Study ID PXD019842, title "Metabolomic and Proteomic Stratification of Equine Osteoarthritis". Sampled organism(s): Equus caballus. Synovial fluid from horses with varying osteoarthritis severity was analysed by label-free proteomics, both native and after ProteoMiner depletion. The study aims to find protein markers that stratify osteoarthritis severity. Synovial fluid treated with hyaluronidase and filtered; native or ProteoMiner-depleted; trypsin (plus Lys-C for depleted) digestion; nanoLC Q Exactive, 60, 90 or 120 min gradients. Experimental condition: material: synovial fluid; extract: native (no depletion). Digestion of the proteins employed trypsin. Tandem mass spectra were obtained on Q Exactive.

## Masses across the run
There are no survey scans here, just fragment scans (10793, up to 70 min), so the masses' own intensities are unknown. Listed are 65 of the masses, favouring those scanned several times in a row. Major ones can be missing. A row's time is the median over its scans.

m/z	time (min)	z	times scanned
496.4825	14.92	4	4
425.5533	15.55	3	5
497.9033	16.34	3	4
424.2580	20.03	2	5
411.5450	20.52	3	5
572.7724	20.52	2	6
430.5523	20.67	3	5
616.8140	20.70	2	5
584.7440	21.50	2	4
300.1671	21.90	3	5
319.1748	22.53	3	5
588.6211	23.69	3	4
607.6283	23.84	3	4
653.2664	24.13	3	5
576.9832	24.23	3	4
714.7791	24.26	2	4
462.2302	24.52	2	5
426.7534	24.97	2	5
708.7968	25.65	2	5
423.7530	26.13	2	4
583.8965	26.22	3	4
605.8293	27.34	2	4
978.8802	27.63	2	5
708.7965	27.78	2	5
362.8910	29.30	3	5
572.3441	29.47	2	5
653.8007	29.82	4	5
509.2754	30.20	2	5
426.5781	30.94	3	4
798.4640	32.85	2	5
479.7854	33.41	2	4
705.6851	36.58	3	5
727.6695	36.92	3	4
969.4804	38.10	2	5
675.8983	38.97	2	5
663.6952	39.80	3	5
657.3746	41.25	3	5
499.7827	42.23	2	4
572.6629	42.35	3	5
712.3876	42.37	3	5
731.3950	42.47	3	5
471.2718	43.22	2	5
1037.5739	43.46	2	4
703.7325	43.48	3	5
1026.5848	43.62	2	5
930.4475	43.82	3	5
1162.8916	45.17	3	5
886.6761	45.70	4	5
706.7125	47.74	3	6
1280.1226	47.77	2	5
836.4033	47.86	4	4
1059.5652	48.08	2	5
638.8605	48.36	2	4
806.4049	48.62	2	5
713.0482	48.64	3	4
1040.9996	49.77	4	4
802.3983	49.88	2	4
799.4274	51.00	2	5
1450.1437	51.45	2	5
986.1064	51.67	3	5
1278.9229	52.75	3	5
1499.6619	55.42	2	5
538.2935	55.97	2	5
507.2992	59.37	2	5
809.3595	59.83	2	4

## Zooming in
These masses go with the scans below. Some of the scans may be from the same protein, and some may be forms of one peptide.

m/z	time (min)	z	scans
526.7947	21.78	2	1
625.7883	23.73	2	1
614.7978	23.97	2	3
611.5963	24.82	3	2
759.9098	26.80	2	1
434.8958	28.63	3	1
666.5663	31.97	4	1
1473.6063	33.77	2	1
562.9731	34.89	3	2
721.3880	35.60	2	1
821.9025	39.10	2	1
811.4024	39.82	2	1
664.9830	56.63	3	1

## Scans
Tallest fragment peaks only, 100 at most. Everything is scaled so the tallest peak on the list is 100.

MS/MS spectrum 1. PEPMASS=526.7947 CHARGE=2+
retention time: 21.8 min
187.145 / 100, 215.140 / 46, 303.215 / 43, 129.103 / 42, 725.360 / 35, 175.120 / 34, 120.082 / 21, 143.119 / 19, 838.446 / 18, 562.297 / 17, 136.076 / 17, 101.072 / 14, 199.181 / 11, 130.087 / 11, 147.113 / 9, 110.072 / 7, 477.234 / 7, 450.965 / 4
Peak labels:
  175.120 y1 +R
  303.215 y2 +K
  562.297 y4 +SD[Carbamidomethyl]
  725.360 y5 +Y
  838.446 y6 +I
  215.140 b2 +TL
  187.145 a2
  136.076 Y immonium
Best hit: TLIYSD[Carbamidomethyl]KR 65%; else TLIYATNTR 10%
Another sequence also explains some of the peaks.
From: Immmunoglobulin lambda light chain variable region (IGL, A0A0A1E9C4), if the peptide is right

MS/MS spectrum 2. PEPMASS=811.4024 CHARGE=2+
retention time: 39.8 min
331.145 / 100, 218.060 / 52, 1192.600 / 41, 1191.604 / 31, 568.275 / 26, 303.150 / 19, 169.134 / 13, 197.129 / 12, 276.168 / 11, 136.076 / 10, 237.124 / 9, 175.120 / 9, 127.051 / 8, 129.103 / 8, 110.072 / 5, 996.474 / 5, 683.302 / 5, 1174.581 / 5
Peak labels:
  175.120 y1 +R
  276.168 y2 +T
  568.275 y4 +YE
  683.302 y5 +N[Deamidated]
  996.474 y8 +LAE
  1192.600 y10 +PV
  218.060 b2 +C[Carbamidomethyl]G
  331.145 b3 +L
  1174.581 y10-H2O
  303.150 a3
  169.134 int. VP-CO
  197.129 int. VP
  136.076 Y immonium
Best hit: C[Carbamidomethyl]GLVPVLAEN[Deamidated]YETR 99%
From: Serotransferrin (TF, P27425)

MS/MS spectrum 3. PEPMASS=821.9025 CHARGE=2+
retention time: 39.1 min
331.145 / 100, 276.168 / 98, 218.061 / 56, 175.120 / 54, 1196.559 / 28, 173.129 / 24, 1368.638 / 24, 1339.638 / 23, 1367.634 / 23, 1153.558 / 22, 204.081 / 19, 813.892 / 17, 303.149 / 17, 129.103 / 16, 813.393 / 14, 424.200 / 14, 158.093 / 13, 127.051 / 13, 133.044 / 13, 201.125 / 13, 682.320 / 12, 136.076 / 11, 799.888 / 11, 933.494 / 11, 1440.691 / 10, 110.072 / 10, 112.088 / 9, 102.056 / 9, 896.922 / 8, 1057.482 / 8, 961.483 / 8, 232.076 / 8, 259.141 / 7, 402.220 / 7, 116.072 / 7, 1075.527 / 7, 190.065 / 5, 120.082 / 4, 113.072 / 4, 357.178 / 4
Peak labels:
  175.120 y1 +R
  276.168 y2 +T
  682.320 y5 +NYE
  218.061 b2 +C[Carbamidomethyl]G
  331.145 b3 +L
  961.483 b9
  1075.527 b10 +N
  1367.634 b12 +YE
  158.093 y1-NH3
  259.141 y2-NH3
  1196.559 y10-NH3
  133.044 a1
  190.065 a2
  303.149 a3
  933.494 a9
  1339.638 a12
  813.393 precursor-NH3^2+
  102.056 E immonium
  112.088 R-NH3 immonium
  136.076 Y immonium
  813.892 precursor-NH3^2+ M+1
  1368.638 b12 M+1
Best hit: C[Carbamidomethyl]GLVPVLAENYETR with a sodium ion in place of a proton (+21.982 Da); the site is not settled 40%
From: Serotransferrin (TF, P27425), if the peptide is right

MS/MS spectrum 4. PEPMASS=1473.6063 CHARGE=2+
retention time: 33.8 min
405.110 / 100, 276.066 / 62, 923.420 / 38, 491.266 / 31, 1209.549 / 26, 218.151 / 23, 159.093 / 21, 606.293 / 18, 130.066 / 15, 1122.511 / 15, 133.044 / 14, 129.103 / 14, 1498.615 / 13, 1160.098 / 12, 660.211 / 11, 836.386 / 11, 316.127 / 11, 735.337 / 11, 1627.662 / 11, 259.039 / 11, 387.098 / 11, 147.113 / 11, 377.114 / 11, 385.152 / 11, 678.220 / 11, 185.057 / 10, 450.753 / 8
Peak labels:
  147.113 y1 +K
  218.151 y2 +A
  491.266 y4 +C[Carbamidomethyl]I
  606.293 y5 +D
  735.337 y6 +E
  836.386 y7 +T
  923.420 y8 +S
  1122.511 y10 +AQ
  1209.549 y11 +S
  1498.615 y13 +C[Carbamidomethyl]E
  1627.662 y14 +E
  276.066 b2 +C[Carbamidomethyl]D
  405.110 b3 +E
  678.220 b5 +WS
  129.103 y1-H2O
  387.098 b3-H2O
  660.211 b5-H2O
  133.044 a1
  377.114 a3
  316.127 int. NSGG
  159.093 W immonium
Best hit: C[Carbamidomethyl]DEWSVNSGGNIEC[Carbamidomethyl]ESAQSTEDC[Carbamidomethyl]IAK 99%
From: Serotransferrin (TF, P27425)

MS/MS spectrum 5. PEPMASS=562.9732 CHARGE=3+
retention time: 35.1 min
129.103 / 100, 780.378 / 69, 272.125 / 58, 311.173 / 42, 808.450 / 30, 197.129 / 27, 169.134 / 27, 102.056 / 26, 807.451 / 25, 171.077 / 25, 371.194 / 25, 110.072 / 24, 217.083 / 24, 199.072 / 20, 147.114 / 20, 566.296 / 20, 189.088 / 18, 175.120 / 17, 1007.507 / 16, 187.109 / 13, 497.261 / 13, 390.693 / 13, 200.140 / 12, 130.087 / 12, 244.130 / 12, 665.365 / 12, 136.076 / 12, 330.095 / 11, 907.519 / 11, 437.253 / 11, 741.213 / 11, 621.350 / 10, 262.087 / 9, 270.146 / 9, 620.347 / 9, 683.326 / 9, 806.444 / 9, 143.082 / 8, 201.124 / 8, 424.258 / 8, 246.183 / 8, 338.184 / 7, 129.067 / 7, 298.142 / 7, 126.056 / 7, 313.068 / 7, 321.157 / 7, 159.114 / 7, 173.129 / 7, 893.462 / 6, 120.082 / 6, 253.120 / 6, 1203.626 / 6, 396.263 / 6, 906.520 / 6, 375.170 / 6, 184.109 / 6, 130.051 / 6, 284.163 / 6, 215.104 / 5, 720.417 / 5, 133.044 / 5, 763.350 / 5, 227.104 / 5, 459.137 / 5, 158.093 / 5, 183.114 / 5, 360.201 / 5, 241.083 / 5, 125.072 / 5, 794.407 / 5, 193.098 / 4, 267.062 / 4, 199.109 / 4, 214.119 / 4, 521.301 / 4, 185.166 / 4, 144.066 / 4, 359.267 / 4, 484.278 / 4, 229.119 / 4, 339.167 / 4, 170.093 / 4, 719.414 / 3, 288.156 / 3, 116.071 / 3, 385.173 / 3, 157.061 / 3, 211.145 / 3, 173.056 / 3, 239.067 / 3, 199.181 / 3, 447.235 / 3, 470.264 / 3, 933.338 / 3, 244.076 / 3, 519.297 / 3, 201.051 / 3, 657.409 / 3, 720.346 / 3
Peak labels:
  175.120 y1 +R
  360.201 y3 +GQ
  497.261 y4 +H
  683.326 y6 +GE
  780.378 y7 +P
  390.693 y7^2+
  893.462 y8 +L
  447.235 y8^2+
  1007.507 y9 +N
  1203.626 y11 +PV
  272.125 b2 +[Carbamidomethyl]-VD
  371.194 b3 +V
  484.278 b4 +L
  158.093 y1-NH3
  763.350 y7-NH3
  129.103 a1
  244.130 a2
  311.173 int. PVN
  424.258 int. LPVN
  102.056 E immonium
  110.072 H immonium
Best hit: [Carbamidomethyl]-VDVLPVNLPGEHGQR 50%; else VD[Carbamidomethyl]VLPVNLPGEHGQR 25%
The peaks do not settle the modification site.
From: Fibronectin (FN1, Q28377), if the peptide is right

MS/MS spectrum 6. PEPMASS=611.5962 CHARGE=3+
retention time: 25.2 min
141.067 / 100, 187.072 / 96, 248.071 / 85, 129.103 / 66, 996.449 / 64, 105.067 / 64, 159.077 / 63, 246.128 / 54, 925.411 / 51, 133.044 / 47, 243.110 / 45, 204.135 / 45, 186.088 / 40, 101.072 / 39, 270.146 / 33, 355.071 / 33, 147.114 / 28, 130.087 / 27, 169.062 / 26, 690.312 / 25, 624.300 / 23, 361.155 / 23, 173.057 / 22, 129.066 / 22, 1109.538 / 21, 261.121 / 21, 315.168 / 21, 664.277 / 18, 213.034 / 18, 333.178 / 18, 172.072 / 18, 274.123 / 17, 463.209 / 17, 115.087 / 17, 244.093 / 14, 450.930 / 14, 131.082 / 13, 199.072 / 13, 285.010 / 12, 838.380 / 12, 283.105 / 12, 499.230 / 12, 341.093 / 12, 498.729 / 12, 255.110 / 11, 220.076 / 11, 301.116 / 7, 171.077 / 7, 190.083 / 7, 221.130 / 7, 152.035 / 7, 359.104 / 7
Peak labels: none made
Best hit: unassigned

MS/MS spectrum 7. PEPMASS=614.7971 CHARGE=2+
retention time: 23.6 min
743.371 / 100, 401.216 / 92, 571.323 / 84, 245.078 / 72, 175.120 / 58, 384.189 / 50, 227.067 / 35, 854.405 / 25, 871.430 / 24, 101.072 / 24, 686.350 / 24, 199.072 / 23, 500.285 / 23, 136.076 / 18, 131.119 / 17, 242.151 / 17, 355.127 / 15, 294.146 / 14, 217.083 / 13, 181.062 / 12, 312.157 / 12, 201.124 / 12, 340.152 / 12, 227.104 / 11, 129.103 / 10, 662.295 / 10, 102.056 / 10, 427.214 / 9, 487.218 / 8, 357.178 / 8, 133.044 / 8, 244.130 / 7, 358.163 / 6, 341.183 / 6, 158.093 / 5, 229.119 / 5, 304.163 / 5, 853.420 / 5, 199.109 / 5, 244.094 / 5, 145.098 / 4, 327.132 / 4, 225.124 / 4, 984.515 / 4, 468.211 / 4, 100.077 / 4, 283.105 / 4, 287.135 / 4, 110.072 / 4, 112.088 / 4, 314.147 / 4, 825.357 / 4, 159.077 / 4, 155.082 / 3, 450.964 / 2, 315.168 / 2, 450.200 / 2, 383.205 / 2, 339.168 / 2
Peak labels:
  175.120 y1 +R
  304.163 y2 +E
  401.216 y3 +P
  500.285 y4 +V
  571.323 y5 +A
  686.350 y6 +D
  743.371 y7 +G
  871.430 y8 +Q
  984.515 y9 +L
  245.078 b2 +ED
  358.163 b3 +L
  158.093 y1-NH3
  287.135 y2-NH3
  383.205 y3-H2O
  384.189 y3-NH3
  853.420 y8-H2O
  854.405 y8-NH3
  427.214 y8-H2O^2+
  227.067 b2-H2O
  340.152 b3-H2O
  468.211 b4-H2O
  102.056 a1
  217.083 a2
  199.109 int. PE-CO
  201.124 int. DL-CO
  227.104 int. PE
  229.119 int. DL
  242.151 int. LQ
  244.094 int. GDA
  357.178 int. DLQ
  101.072 Q immonium
  112.088 R-NH3 immonium
Best hit: EDLQGDAVPER 99%
From: Serpin family A member 1 (SERPINA1, A0A5F5PRE7)

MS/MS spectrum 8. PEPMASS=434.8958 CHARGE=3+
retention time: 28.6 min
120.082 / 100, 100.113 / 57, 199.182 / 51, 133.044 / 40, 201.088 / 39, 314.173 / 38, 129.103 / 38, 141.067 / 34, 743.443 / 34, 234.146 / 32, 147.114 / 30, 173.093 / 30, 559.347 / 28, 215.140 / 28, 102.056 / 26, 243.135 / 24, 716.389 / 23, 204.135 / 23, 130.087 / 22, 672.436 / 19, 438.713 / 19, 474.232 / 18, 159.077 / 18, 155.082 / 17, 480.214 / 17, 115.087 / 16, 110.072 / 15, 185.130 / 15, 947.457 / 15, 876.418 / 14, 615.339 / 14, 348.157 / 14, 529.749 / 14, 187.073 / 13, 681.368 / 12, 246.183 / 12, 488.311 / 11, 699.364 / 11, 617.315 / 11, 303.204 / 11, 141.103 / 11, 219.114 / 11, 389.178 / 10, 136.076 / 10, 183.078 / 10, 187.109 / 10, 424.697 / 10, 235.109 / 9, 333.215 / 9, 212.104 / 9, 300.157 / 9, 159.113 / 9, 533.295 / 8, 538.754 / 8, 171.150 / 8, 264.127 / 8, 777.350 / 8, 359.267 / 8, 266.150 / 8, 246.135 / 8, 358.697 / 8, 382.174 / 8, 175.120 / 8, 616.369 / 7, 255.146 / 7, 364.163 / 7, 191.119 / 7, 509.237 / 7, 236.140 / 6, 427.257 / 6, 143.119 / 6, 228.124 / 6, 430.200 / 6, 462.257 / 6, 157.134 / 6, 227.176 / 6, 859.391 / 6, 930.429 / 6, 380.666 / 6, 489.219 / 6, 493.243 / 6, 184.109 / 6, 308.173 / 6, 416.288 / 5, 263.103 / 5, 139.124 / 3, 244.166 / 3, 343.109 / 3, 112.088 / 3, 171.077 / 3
Peak labels:
  615.339 y4
  308.173 y4^2+
  716.389 y5 +T
  358.697 y5^2+
  876.418 y6 +C[Carbamidomethyl]
  438.713 y6^2+
  947.457 y7 +A
  474.232 y7^2+
  538.754 y8^2+ +E
  227.176 b2 +LL
  427.257 b4 +EA
  699.364 y5-NH3
  859.391 y6-NH3
  430.200 y6-NH3^2+
  930.429 y7-NH3
  529.749 y8-H2O^2+
  199.182 a2
  314.173 int. LEA
  102.056 E immonium
  110.072 H immonium
  112.088 R-NH3 immonium
  120.082 F immonium
  133.044 C(cam) immonium
Best hit: LLEAC[Carbamidomethyl]TFH[Carbamidomethyl]RV 70%
From: Serotransferrin (TF, P27425), if the peptide is right

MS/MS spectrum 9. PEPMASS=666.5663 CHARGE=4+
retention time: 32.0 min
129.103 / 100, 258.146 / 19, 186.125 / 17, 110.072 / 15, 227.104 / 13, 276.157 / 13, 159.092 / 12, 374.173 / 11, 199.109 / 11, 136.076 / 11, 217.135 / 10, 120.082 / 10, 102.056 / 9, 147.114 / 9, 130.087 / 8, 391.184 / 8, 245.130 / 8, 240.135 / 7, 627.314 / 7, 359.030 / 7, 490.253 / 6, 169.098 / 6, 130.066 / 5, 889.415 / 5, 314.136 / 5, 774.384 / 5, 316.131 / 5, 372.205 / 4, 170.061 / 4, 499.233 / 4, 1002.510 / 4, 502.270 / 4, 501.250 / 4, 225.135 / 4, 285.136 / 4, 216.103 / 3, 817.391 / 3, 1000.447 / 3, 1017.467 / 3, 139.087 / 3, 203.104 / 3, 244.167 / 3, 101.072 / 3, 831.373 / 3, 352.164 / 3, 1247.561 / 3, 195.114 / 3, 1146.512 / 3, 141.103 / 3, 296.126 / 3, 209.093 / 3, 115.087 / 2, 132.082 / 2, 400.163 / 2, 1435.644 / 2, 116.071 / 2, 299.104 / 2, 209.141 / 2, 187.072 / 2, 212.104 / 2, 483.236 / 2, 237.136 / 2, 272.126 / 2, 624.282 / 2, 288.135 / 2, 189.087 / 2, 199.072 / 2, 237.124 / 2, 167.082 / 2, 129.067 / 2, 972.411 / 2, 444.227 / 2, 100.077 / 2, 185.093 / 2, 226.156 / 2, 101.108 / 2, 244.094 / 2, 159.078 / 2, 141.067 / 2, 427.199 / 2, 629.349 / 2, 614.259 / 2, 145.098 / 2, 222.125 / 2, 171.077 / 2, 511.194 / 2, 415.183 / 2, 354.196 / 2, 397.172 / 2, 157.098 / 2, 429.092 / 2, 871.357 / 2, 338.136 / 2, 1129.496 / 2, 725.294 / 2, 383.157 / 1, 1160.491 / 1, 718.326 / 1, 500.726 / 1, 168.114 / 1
Peak labels:
  147.114 y1 +K
  276.157 y2 +E
  391.184 y3 +D
  490.253 y4 +V
  627.314 y5 +H
  774.384 y6 +F
  889.415 y7 +D
  1017.467 y8 +Q
  1146.512 y9 +E
  1247.561 y10 +T
  624.282 y10^2+
  1435.644 y12 +ST
  718.326 y12^2+
  831.373 y14^2+ +PE
  186.125 b2 +GK
  372.205 b3 +W
  501.250 b4 +E
  629.349 b5 +K
  1002.510 b8 +PFE
  129.103 y1-H2O
  130.087 y1-NH3
  258.146 y2-H2O
  1000.447 y8-NH3
  500.726 y8-NH3^2+
  1129.496 y9-NH3
  168.114 b2-H2O
  169.098 b2-NH3
  354.196 b3-H2O
  483.236 b4-H2O
  296.126 int. PES-H2O
  314.136 int. PES
  352.164 int. HVD
  374.173 int. PFE
  400.163 int. DFH
  415.183 int. PEST
  444.227 int. KWE
  499.233 int. DFHV
  502.270 int. EKPF
  101.072 Q immonium
  101.108 K immonium
  102.056 E immonium
  110.072 H immonium
  120.082 F immonium
  159.092 W immonium
Best hit: GKWEKPFEPESTTEQDFHVDEK 99%
From: Serpin family A member 1 (SERPINA1, A0A5F5PRE7)

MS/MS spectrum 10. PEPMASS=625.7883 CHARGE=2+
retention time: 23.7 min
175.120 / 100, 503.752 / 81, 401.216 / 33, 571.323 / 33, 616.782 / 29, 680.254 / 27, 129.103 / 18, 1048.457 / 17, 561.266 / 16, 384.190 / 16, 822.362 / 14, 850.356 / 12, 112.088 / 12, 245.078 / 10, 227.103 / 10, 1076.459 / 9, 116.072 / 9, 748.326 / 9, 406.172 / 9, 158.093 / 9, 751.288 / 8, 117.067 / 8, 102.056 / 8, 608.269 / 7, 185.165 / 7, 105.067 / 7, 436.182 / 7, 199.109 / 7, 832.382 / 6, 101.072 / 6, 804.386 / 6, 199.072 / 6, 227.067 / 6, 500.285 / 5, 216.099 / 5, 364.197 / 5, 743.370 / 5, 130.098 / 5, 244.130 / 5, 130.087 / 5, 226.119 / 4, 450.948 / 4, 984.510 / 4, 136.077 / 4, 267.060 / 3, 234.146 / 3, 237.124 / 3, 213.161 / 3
Compared with scan 7, this peptide measures about 21.98 Da heavier. Recurring here: that scan's y1, y3, y4, y5, y7 and y9. Shifted by that mass: that scan's b2 to 267.060.
Peak labels:
  175.120 y1 +R
  401.216 y3 +PE
  500.285 y4 +V
  571.323 y5 +A
  743.370 y7 +GD
  984.510 y9 +LQ
  267.060 b2 +E[Cation:Na]D
  680.254 b6
  751.288 b7 +A
  850.356 b8 +V
  1076.459 b10 +PE
  158.093 y1-NH3
  384.190 y3-NH3
  822.362 a8
  1048.457 a10
  616.782 precursor-H2O^2+
  199.109 int. PE-CO
  227.103 int. PE
  101.072 Q immonium
  102.056 E immonium
  112.088 R-NH3 immonium
Best hit: EDLQGDAVPER with a sodium ion in place of a proton (+21.982 Da) (unlocalised) 90%
From: Serpin family A member 1 (SERPINA1, A0A5F5PRE7)

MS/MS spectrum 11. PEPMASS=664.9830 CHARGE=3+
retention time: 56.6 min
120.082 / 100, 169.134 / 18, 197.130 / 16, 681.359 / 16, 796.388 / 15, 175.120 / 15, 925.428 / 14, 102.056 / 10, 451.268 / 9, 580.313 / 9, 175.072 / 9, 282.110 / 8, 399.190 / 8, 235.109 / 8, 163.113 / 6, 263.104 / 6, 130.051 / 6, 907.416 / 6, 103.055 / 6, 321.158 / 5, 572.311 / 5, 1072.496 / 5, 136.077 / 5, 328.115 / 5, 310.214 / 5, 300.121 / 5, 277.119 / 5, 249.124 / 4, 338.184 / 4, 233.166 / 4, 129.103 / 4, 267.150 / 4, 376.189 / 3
Peak labels:
  175.120 y1 +R
  338.184 y2 +Y
  451.268 y3 +L
  580.313 y4 +E
  681.359 y5 +T
  796.388 y6 +D
  925.428 y7 +E
  1072.496 y8 +F
  300.121 b3 +DSP
  399.190 b4 +V
  321.158 y2-NH3
  907.416 y7-H2O
  282.110 b3-H2O
  175.072 a2
  169.134 int. PV-CO
  197.130 int. PV
  235.109 int. FD-CO
  249.124 int. FE-CO
  263.104 int. FD
  277.119 int. FE
  310.214 int. PVL
  376.189 int. LFD
  572.311 int. PVLFD
  102.056 E immonium
  120.082 F immonium
  136.077 Y immonium
Best hit: DSPVLFDFFEDTELYR 99%
From: Histidine-rich glycoprotein (hrg, A0A915VF08)

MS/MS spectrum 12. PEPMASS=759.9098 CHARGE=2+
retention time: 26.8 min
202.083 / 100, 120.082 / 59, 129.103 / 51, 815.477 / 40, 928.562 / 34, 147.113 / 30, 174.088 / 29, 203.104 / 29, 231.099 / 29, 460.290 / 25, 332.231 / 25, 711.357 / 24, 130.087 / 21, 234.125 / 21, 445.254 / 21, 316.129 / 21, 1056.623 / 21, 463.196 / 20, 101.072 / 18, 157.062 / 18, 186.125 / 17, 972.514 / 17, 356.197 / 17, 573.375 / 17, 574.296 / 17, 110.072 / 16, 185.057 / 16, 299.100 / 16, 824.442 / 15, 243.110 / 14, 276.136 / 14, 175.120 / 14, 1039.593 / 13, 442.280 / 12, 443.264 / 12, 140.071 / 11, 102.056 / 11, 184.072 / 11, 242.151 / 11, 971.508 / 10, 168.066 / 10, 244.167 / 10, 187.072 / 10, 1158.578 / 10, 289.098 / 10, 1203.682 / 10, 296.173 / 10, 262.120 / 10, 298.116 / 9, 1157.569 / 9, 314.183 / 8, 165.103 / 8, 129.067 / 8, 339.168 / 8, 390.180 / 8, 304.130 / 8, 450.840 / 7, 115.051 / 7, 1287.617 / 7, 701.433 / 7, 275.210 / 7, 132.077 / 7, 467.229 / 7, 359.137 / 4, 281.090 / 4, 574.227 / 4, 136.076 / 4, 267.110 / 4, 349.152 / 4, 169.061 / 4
Peak labels:
  147.113 y1 +K
  275.210 y2 +K
  332.231 y3 +G
  460.290 y4 +Q
  573.375 y5 +L
  701.433 y6 +Q
  815.477 y7 +N
  928.562 y8 +L
  1056.623 y9 +Q
  1203.682 y10 +F
  202.083 b2 +NS
  316.129 b3 +N
  463.196 b4 +F
  129.103 y1-H2O
  130.087 y1-NH3
  442.280 y4-H2O
  443.264 y4-NH3
  1039.593 y9-NH3
  184.072 b2-H2O
  185.057 b2-NH3
  298.116 b3-H2O
  299.100 b3-NH3
  574.227 b5-NH3
  174.088 a2
  186.125 int. GK
  234.125 int. NF-CO
  242.151 int. QL
  243.110 int. NQ
  262.120 int. NF
  276.136 int. FQ
  314.183 int. QGK
  349.152 int. SNF
  356.197 int. QLN
  390.180 int. NFQ
  101.072 Q immonium
  120.082 F immonium
Best hit: NSNFQLNQLQGKK 99%
From: Serotransferrin (TF, P27425)

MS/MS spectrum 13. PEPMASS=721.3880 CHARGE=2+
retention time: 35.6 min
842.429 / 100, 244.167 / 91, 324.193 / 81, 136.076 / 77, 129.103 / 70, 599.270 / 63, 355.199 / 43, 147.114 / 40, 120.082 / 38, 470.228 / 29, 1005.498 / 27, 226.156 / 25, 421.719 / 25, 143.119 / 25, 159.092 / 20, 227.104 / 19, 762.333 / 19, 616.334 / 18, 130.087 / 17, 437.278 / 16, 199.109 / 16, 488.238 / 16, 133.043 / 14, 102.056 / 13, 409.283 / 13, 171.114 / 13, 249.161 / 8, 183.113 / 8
Peak labels:
  147.114 y1 +K
  244.167 y2 +P
  488.238 y4 +DE
  616.334 y5 +K
  842.429 y7 +PE
  421.719 y7^2+
  1005.498 y8 +Y
  324.193 b3 +[Gln->pyro-Glu]-QVL
  437.278 b4 +L
  129.103 y1-H2O
  130.087 y1-NH3
  226.156 y2-H2O
  355.199 y3-H2O
  470.228 y4-H2O
  183.113 a2
  409.283 a4
  199.109 int. PE-CO
  227.104 int. PE
  599.270 int. PEKDE
  102.056 E immonium
  136.076 Y immonium
Best hit: [Gln->pyro-Glu]-QVLLYPEKDEPK 99%
From: Apolipoprotein B (APOB, A0A3Q2HRX3)

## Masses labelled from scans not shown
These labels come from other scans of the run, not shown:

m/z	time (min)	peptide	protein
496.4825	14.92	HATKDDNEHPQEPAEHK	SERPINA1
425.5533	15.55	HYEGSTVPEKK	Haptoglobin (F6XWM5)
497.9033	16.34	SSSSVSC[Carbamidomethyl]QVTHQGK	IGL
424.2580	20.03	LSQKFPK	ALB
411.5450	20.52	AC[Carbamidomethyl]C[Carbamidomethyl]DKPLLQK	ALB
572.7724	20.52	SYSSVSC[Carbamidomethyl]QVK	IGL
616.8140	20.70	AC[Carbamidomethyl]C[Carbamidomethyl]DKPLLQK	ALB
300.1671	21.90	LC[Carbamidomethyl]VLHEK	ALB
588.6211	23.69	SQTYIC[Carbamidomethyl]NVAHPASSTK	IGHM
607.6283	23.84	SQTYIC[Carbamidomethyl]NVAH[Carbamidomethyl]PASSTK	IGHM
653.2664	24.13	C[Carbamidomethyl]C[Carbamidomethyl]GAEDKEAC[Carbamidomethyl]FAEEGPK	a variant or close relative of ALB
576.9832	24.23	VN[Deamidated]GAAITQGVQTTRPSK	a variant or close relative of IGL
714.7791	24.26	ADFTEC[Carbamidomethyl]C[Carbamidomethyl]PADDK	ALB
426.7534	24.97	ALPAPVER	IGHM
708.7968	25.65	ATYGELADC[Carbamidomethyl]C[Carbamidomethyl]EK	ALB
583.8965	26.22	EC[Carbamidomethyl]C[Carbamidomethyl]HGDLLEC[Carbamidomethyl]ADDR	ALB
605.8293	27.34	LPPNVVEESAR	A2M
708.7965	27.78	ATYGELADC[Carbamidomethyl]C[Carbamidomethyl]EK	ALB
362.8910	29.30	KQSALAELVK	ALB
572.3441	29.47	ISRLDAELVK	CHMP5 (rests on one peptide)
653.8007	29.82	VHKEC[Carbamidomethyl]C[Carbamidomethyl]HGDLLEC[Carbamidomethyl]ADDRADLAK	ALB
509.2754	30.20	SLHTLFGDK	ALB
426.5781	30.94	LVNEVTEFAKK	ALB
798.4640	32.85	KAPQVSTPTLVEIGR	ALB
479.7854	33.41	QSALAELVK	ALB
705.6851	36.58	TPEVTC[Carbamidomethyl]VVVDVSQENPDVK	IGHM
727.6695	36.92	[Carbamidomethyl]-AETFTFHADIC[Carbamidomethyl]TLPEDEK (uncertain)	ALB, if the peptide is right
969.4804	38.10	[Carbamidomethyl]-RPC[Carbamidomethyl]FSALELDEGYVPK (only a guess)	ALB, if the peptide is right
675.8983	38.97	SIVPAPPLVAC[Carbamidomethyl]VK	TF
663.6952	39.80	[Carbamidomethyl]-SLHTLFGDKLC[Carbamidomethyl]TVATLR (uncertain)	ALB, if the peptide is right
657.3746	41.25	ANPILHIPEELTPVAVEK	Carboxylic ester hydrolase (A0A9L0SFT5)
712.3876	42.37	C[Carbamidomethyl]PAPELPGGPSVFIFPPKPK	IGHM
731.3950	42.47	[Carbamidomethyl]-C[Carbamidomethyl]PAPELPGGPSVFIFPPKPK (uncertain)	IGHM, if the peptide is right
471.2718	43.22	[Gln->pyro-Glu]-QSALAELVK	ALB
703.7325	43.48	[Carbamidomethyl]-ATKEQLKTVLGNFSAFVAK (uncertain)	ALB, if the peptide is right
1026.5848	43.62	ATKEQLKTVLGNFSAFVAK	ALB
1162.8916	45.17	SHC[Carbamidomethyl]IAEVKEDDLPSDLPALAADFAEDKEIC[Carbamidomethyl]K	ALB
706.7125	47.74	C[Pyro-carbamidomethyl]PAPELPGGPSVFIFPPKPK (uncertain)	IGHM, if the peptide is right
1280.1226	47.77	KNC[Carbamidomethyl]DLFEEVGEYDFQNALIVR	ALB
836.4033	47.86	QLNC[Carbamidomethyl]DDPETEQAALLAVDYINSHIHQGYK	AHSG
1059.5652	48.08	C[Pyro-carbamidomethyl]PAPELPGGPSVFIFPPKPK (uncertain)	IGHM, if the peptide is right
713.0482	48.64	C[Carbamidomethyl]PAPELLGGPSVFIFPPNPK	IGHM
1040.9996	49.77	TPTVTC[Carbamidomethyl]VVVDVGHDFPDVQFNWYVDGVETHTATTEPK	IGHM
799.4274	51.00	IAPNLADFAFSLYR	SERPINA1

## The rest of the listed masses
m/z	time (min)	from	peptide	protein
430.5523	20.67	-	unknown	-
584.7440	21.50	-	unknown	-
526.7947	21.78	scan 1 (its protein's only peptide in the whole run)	TLIYSD[Carbamidomethyl]KR (uncertain)	IGL, if the peptide is right (rests on one peptide)
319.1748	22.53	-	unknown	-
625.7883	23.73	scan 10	EDLQGDAVPER plus a sodium ion in place of a proton (+21.982 Da), site not determined	SERPINA1
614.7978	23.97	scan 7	EDLQGDAVPER	SERPINA1
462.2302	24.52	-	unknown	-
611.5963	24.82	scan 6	unknown	-
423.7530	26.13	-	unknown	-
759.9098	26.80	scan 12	NSNFQLNQLQGKK	TF
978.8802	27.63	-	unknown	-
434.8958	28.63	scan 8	LLEAC[Carbamidomethyl]TFH[Carbamidomethyl]RV (uncertain)	TF, if the peptide is right
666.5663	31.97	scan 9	GKWEKPFEPESTTEQDFHVDEK	SERPINA1
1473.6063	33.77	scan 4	C[Carbamidomethyl]DEWSVNSGGNIEC[Carbamidomethyl]ESAQSTEDC[Carbamidomethyl]IAK	TF
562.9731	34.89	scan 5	[Carbamidomethyl]-VDVLPVNLPGEHGQR (uncertain)	FN1, if the peptide is right
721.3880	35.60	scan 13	[Gln->pyro-Glu]-QVLLYPEKDEPK	APOB
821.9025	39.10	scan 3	C[Carbamidomethyl]GLVPVLAENYETR with a sodium ion in place of a proton (+21.982 Da); the site is not settled (only a guess)	TF, if the peptide is right
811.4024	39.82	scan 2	C[Carbamidomethyl]GLVPVLAEN[Deamidated]YETR	TF
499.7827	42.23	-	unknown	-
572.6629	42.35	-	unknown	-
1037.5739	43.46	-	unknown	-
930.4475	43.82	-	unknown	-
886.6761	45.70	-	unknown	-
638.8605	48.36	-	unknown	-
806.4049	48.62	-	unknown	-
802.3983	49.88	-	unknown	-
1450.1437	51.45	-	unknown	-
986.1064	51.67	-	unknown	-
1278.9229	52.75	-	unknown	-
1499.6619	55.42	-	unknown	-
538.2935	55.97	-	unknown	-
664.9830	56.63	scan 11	DSPVLFDFFEDTELYR	hrg
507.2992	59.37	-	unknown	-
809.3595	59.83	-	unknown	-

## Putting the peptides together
- Scans 2, 4 and 12: 3 peptides of Serotransferrin (TF, P27425). These scans cover residues 120-132, 376-401 and 423-436 of its 706 residues. Scans 3 and 8 may belong here too.
- Scans 7, 9 and 10: 2 peptides of Serpin family A member 1 (SERPINA1, A0A5F5PRE7). These scans cover residues 25-35 and 219-240 of its 462 residues.